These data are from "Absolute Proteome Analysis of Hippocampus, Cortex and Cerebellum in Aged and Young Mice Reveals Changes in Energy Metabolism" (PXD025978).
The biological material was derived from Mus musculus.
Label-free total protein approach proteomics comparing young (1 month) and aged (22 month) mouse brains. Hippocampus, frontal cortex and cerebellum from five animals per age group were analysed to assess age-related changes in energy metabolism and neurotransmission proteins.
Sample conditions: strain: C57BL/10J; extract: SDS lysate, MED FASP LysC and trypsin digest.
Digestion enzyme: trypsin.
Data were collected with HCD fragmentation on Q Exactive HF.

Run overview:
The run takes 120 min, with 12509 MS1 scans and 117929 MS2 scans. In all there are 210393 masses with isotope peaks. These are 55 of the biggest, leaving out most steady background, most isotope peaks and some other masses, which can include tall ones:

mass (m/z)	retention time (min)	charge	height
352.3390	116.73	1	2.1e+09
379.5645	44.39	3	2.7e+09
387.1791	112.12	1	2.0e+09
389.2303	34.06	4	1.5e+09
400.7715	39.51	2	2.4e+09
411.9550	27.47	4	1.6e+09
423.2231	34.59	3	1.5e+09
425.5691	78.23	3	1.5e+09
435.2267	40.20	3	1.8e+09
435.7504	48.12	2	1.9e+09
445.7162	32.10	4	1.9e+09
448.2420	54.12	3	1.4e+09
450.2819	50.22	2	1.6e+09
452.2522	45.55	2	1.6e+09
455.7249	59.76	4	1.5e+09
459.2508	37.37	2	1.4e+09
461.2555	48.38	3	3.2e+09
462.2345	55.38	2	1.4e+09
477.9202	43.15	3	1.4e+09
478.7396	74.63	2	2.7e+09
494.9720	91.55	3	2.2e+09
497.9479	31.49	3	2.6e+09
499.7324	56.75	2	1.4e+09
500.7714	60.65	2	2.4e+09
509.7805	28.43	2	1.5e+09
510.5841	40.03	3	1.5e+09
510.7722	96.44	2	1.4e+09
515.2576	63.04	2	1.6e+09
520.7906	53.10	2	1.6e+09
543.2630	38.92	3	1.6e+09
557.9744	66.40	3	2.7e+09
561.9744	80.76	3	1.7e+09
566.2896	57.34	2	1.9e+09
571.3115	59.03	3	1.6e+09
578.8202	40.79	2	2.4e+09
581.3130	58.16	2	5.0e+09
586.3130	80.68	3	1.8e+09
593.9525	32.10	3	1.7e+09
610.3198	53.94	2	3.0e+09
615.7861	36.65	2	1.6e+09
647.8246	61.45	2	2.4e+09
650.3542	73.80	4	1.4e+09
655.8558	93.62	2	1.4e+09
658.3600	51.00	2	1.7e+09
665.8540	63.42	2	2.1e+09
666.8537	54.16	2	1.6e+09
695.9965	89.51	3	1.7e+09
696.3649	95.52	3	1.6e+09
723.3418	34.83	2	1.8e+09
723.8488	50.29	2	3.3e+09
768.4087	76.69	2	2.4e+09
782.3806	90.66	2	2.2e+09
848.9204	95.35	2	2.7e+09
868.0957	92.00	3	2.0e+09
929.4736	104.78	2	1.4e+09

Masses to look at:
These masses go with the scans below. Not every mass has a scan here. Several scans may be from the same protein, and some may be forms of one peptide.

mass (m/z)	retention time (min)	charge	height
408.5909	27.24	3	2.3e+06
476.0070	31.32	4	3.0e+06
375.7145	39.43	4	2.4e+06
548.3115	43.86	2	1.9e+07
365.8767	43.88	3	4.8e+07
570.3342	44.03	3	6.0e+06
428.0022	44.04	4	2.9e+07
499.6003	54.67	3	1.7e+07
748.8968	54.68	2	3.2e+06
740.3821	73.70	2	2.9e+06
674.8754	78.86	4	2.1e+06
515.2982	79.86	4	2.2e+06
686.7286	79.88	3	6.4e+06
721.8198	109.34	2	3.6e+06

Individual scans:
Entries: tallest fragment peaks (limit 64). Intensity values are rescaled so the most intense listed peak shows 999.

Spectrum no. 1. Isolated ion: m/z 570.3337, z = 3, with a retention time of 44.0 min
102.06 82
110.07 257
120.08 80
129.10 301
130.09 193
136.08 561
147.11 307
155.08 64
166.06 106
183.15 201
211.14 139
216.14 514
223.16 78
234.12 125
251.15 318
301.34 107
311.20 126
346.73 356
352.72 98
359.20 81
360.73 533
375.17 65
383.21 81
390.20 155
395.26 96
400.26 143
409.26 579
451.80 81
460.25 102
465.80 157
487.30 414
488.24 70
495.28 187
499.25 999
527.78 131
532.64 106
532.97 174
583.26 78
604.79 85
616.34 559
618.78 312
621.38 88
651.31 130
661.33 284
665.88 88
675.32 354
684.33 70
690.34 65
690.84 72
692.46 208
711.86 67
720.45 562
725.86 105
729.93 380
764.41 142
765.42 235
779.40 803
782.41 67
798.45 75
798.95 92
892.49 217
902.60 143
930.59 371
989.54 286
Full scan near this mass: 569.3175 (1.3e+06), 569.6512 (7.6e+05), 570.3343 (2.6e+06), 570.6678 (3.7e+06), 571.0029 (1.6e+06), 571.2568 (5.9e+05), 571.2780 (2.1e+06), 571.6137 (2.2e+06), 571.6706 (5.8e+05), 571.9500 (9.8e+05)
Matched peaks: 147.11 is y1+, 400.26 is y3+, 487.30 is y4+, 616.34 is y5+, 779.40 is y6+, 390.20 is y6++, 892.49 is y7+, 989.54 is y8+, 495.28 is y8++, 729.93 is y12++, 798.45 is y13++, 532.64 is y13+++, 251.15 is b2+, 621.38 is b5+, 311.20 is b5++, 720.45 is b6+, 360.73 is b6++, 409.26 is b7++, 930.59 is b8+, 465.80 is b8++, 129.10 is y1-H2O+, 130.09 is y1-NH3+, 223.16 is a2+, 692.46 is a6+, 902.60 is a8+, 183.15 is int PL-CO, 211.14 is int PL, 102.06 is imm(E), 110.07 is imm(H), 136.08 is imm(Y), 532.97 is y13+++ 13C, 798.95 is y13++ 13C
Peptide call: LHIRTVPLYESPRK
Estimated confidence: near certain

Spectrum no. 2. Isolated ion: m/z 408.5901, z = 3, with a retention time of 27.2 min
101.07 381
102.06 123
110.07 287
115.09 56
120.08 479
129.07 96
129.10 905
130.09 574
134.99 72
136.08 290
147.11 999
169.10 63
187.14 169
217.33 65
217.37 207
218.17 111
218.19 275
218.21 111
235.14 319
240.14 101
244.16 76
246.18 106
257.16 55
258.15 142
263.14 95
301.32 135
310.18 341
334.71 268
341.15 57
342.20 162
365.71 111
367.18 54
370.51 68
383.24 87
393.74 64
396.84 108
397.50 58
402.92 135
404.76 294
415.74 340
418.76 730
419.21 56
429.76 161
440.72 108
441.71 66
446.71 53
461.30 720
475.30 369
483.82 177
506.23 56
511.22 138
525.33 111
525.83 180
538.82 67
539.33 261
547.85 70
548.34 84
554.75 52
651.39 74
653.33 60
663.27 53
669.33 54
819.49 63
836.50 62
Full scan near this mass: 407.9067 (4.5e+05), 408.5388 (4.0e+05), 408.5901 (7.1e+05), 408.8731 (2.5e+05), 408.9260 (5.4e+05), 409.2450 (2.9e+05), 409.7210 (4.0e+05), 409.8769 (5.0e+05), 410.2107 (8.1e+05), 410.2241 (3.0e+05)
Matched peaks: 147.11 is y1+, 334.71 is b5++, 383.24 is b6++, 836.50 is b7+, 418.76 is b7++, 475.30 is b8++, 539.33 is b9++, 129.10 is y1-H2O+, 130.09 is y1-NH3+, 257.16 is y2-H2O+, 258.15 is y2-NH3+, 651.39 is b5-NH3+, 819.49 is b7-NH3+, 402.92 is precursor-NH3+++, 101.07 is imm(Q), 102.06 is imm(E)
Peptide call: LRRLEPAIQK
Estimated confidence: near certain

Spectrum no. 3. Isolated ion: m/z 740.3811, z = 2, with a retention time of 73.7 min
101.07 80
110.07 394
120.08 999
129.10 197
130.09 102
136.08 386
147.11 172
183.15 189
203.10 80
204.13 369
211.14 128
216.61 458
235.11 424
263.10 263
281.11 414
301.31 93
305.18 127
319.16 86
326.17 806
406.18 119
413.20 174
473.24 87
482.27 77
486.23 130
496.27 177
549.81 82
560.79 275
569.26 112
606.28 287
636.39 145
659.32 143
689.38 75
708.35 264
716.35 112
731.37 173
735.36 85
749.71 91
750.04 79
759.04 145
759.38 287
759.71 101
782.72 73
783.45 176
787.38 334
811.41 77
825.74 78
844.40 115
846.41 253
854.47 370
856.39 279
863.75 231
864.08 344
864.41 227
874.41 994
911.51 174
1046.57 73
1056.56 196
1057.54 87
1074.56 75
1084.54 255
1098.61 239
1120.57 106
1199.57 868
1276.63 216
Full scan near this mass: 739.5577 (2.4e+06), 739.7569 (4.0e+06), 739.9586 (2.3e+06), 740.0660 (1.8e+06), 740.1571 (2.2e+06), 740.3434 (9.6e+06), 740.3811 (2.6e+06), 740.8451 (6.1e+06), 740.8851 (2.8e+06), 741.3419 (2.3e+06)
Matched peaks: 147.11 is y1+, 204.13 is y2+, 319.16 is y3+, 569.26 is y5+, 844.40 is y7+, 636.39 is b6+, 783.45 is b7+, 911.51 is b8+, 1074.56 is b9+, 1276.63 is b11+, 129.10 is y1-H2O+, 130.09 is y1-NH3+, 1056.56 is b9-H2O+, 1057.54 is b9-NH3+, 1046.57 is a9+, 731.37 is precursor-H2O++, 101.07 is imm(Q), 120.08 is imm(F), 136.08 is imm(Y)
Peptide call: (pyro)-QGRIVVFQYSDGK
Estimated confidence: near certain
Likely also present: RLEAELAAHEPAIQGVLDTGK [z=3] - 305.18 is y3+, 689.38 is y7+, 854.47 is b8+, 1098.61 is y11+, 1120.57 is b10+

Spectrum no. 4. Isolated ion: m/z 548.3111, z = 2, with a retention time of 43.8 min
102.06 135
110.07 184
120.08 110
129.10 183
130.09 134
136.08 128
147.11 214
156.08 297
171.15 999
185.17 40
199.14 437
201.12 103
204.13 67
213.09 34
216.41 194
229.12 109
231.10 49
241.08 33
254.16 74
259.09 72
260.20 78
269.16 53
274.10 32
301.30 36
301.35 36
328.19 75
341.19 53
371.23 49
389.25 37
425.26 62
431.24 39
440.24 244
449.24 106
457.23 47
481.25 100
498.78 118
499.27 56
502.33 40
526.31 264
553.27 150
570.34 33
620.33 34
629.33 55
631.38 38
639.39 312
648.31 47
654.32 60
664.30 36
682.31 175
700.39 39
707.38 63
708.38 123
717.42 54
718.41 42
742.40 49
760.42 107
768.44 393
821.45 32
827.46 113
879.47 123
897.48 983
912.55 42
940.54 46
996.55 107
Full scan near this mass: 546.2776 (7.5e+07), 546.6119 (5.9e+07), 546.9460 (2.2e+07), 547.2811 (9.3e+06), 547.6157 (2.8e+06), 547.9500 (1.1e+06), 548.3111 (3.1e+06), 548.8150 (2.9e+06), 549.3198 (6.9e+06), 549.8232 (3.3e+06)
Matched peaks: 156.08 is y1+, 269.16 is y2+, 425.26 is y3+, 526.31 is y4+, 639.39 is y5+, 768.44 is y6+, 897.48 is y7+, 449.24 is y7++, 996.55 is y8+, 498.78 is y8++, 199.14 is b2+, 328.19 is b3+, 457.23 is b4+, 827.46 is b7+, 940.54 is b8+, 879.47 is y7-H2O+, 440.24 is y7-H2O++, 171.15 is a2+, 912.55 is a8+, 201.12 is int VE-CO, 229.12 is int VE, 231.10 is int EE-CO, 241.08 is int EE-H2O, 259.09 is int EE, 102.06 is imm(E), 110.07 is imm(H)
Peptide call: VVEELTRIH
Estimated confidence: near certain

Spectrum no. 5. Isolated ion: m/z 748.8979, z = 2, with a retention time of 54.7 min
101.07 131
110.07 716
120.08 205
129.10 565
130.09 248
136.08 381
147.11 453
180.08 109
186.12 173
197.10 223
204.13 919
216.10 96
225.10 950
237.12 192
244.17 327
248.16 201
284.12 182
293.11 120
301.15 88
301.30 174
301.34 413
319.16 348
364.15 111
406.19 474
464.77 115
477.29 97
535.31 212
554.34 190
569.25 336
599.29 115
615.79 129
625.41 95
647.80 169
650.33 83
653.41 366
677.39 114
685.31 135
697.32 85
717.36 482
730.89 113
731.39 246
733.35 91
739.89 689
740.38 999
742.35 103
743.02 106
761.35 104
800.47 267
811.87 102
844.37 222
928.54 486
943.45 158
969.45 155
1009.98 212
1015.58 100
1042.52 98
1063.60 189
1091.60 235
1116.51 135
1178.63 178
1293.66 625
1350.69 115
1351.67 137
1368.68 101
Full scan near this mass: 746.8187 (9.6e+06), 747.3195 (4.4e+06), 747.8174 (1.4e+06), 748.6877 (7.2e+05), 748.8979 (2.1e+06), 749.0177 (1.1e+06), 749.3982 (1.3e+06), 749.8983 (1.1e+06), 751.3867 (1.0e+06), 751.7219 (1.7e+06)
Relative to scan 3, the neutral mass is about 17.03 Da heavier. The peaks in common include scan 3's y1+, y2+, y3+ and y5+. Moved by the same mass: that scan's b6+ to 653.41, b7+ to 800.47, b8+ to 928.54, b9+ to 1091.60, b11+ to 1293.66.
Matched peaks: 147.11 is y1+, 204.13 is y2+, 319.16 is y3+, 406.19 is y4+, 569.25 is y5+, 697.32 is y6+, 844.37 is y7+, 943.45 is y8+, 1042.52 is y9+, 554.34 is b5+, 653.41 is b6+, 800.47 is b7+, 928.54 is b8+, 464.77 is b8++, 1091.60 is b9+, 1178.63 is b10+, 1293.66 is b11+, 1350.69 is b12+, 129.10 is y1-H2O+, 130.09 is y1-NH3+, 186.12 is y2-H2O+, 301.15 is y3-H2O+, 101.07 is a1+, 625.41 is a6+, 1063.60 is a9+, 739.89 is precursor-H2O++, 740.38 is precursor-NH3++, 120.08 is imm(F), 136.08 is imm(Y)
Peptide call: QGRIVVFQYSDGK
Estimated confidence: near certain

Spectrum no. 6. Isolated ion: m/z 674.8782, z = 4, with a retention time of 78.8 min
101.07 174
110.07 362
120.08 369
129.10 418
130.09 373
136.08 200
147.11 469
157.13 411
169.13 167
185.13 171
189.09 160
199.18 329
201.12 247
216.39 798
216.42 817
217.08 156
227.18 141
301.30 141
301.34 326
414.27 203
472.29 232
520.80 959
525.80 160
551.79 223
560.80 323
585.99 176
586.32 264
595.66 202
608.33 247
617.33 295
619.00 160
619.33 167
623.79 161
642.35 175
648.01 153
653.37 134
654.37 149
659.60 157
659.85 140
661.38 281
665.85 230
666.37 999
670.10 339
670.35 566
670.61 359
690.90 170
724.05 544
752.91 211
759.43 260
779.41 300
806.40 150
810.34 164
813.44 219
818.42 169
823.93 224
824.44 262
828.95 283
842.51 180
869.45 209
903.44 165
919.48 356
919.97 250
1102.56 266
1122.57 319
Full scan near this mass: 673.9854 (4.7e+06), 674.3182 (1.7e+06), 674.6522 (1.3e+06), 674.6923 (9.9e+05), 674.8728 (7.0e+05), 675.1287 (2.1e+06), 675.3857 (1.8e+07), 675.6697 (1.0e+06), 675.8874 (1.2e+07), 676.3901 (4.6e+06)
Matched peaks: 147.11 is y1+, 414.27 is y4+, 842.51 is y8+, 525.80 is y10++, 828.95 is y16++, 520.80 is b9++, 690.90 is b13++, 759.43 is b14++, 619.00 is b17+++, 648.01 is b18+++, 724.05 is b20+++, 129.10 is y1-H2O+, 130.09 is y1-NH3+, 919.48 is b17-NH3++, 110.07 is imm(H)
Peptide call: EGSLRIIRN(deam)GIGIHEHASIDLPGIK
Estimated confidence: very likely

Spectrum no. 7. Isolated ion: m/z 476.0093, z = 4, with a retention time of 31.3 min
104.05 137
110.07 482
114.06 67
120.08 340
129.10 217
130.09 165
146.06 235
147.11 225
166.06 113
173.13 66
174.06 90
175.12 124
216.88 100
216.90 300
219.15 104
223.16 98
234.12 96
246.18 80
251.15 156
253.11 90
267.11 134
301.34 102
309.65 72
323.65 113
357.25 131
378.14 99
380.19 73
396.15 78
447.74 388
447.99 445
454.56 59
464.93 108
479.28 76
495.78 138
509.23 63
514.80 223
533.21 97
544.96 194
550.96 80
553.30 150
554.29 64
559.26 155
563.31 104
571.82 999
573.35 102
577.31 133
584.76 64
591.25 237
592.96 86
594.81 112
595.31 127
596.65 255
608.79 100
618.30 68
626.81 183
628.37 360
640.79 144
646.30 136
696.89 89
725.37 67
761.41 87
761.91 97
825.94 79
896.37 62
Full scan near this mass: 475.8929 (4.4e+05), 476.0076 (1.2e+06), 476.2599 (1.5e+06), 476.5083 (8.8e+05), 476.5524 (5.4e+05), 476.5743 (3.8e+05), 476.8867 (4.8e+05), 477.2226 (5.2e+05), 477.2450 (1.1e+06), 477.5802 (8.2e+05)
Matched peaks: 175.12 is y1+, 479.28 is y8++, 514.80 is y9++, 571.82 is y10++, 628.37 is y11++, 696.89 is y12++, 464.93 is y12+++, 761.41 is y13++, 825.94 is y14++, 550.96 is y14+++, 596.65 is y15+++, 447.74 is y15++++, 251.15 is b2+, 380.19 is b3+, 509.23 is b4+, 646.30 is b5+, 323.65 is b5++, 563.31 is y10-NH3++, 223.16 is a2+, 618.30 is a5+, 378.14 is int HEE-H2O, 396.15 is int HEE, 533.21 is int HEEH, 110.07 is imm(H), 447.99 is y15++++ 13C, 761.91 is y13++ 13C
Peptide call: LHEEHINAGRTVQQLR
Estimated confidence: near certain

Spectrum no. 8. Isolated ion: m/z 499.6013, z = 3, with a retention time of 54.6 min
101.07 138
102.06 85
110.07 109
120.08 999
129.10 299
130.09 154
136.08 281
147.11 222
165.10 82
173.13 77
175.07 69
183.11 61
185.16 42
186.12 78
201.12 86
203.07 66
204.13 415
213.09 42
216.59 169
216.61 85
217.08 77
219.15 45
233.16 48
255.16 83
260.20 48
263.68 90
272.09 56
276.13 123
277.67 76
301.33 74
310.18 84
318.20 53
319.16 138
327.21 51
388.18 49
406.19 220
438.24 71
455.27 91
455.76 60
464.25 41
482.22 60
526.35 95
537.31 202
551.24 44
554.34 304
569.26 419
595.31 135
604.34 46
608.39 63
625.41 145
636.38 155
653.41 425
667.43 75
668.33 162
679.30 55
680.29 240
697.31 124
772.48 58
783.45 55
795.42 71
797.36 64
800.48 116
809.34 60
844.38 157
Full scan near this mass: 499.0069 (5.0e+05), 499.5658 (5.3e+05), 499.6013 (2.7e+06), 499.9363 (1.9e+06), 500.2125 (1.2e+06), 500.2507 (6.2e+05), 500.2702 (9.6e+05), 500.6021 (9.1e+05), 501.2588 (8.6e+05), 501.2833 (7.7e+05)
The same neutral mass as scan 5, in a different charge state and at about the same time. Shared peaks include scan 5's b7+, y1+, y2+, y3+, y4+, y5+, y6+ and y7+.
Matched peaks: 147.11 is y1+, 204.13 is y2+, 319.16 is y3+, 406.19 is y4+, 569.26 is y5+, 697.31 is y6+, 844.38 is y7+, 455.27 is b4+, 554.34 is b5+, 277.67 is b5++, 653.41 is b6+, 327.21 is b6++, 800.48 is b7+, 129.10 is y1-H2O+, 130.09 is y1-NH3+, 186.12 is y2-H2O+, 388.18 is y4-H2O+, 551.24 is y5-H2O+, 679.30 is y6-H2O+, 680.29 is y6-NH3+, 438.24 is b4-NH3+, 537.31 is b5-NH3+, 636.38 is b6-NH3+, 318.20 is b6-H2O++, 783.45 is b7-NH3+, 455.76 is b8-H2O++, 101.07 is a1+, 526.35 is a5+, 625.41 is a6+, 772.48 is a7+, 175.07 is int SD-CO, 203.07 is int SD, 276.13 is int FQ, 120.08 is imm(F), 136.08 is imm(Y)
Peptide call: QGRIVVFQYSDGK
Estimated confidence: near certain

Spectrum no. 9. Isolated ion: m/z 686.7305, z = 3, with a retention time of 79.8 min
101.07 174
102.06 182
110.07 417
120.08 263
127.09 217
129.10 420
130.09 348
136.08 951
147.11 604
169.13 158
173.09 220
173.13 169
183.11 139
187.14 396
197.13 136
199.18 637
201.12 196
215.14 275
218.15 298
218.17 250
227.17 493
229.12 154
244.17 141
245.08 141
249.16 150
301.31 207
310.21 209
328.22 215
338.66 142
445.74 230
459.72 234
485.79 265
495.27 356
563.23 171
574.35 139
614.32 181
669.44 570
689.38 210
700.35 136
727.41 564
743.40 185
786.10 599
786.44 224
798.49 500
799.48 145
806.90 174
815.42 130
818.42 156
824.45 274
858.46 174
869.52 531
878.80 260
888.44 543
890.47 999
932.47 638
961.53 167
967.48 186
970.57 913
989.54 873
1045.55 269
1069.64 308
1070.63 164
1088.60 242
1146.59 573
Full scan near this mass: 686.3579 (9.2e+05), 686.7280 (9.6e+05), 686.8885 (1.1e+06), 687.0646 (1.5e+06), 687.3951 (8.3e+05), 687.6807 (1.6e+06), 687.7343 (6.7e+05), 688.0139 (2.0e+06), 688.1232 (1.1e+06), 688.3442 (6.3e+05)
Matched peaks: 147.11 is y1+, 669.44 is y6+, 798.49 is y7+, 869.52 is y8+, 970.57 is y9+, 485.79 is y9++, 1069.64 is y10+, 614.32 is b5+, 727.41 is b6+, 890.47 is b7+, 445.74 is b7++, 989.54 is b8+, 495.27 is b8++, 1088.60 is b9+, 129.10 is y1-H2O+, 130.09 is y1-NH3+, 169.13 is int PV-CO, 173.09 is int TA, 173.13 is int VT-CO, 183.11 is int VT-H2O, 197.13 is int PV, 201.12 is int VT, 102.06 is imm(E), 136.08 is imm(Y)
Peptide call: NTRLEIYVVTAEGLRPVK
Estimated confidence: near certain

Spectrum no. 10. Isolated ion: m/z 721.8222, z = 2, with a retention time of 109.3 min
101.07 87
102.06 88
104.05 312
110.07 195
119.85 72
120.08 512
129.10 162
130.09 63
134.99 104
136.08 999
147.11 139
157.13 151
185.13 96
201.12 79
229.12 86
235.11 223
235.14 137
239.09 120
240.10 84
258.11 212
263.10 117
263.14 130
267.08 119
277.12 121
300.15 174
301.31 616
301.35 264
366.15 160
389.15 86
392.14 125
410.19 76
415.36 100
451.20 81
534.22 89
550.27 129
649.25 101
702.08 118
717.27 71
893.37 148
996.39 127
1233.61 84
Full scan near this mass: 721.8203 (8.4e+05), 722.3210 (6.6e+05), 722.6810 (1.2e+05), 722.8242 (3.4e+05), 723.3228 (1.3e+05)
Matched peaks: none
Peptide call: none found

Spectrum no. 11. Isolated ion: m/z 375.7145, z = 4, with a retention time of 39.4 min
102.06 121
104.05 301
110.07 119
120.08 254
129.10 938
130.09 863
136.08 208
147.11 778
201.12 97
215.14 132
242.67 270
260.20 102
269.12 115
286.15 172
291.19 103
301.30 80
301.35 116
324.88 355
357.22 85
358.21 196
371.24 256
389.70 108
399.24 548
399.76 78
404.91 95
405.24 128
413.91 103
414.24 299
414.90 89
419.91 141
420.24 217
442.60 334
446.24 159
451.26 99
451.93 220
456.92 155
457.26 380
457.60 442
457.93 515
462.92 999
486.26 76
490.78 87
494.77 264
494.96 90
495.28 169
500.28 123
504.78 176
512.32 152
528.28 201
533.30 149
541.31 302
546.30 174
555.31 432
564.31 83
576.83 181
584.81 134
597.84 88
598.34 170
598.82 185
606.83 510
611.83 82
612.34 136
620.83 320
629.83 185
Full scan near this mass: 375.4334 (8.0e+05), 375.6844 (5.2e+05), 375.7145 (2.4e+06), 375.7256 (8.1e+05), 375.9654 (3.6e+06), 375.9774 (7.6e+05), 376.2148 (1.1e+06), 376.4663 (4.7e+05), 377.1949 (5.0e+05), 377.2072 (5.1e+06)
Matched peaks: 147.11 is y1+, 389.70 is y6++, 446.24 is y7++, 494.77 is y8++, 419.91 is y10+++, 462.92 is y11+++, 399.24 is b3+, 512.32 is b4+, 129.10 is y1-H2O+, 130.09 is y1-NH3+, 486.26 is y8-NH3++, 215.14 is a2+, 371.24 is a3+, 102.06 is imm(E), 104.05 is imm(M), 420.24 is y10+++ 13C
Peptide call: IERLPLERNTMK
Estimated confidence: near certain

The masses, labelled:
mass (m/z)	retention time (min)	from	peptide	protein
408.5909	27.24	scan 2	LRRLEPAIQK	Stx17
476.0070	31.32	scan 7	LHEEHINAGRTVQQLR	Stx17
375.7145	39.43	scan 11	IERLPLERNTMK	Nid1
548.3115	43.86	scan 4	VVEELTRIH	Ddb1
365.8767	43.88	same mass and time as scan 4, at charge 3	VVEELTRIH	Ddb1
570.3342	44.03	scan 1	LHIRTVPLYESPRK	Ddb1
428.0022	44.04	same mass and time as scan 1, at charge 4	LHIRTVPLYESPRK	Ddb1
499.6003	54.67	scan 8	QGRIVVFQYSDGK	Ddb1
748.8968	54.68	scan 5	QGRIVVFQYSDGK	Ddb1
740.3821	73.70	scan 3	(pyro)-QGRIVVFQYSDGK	Ddb1
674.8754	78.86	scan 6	EGSLRIIRN(deam)GIGIHEHASIDLPGIK	Ddb1
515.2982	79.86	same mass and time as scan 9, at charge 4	NTRLEIYVVTAEGLRPVK	Ddb1
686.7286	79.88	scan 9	NTRLEIYVVTAEGLRPVK	Ddb1
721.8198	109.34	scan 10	not assigned	-

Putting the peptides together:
- Scans 1, 3, 4, 5, 6, 8 and 9: 5 peptides of DNA damage-binding protein 1 (Ddb1, Q3U1J4). These scans cover residues 36-53, 384-408, 710-723, 845-857 and 1132-1140 of its 1140 residues.
- Scans 2 and 7: 2 peptides of Syntaxin-17 (Stx17, Q9D0I4). These scans cover residues 10-19 and 51-66 of its 301 residues.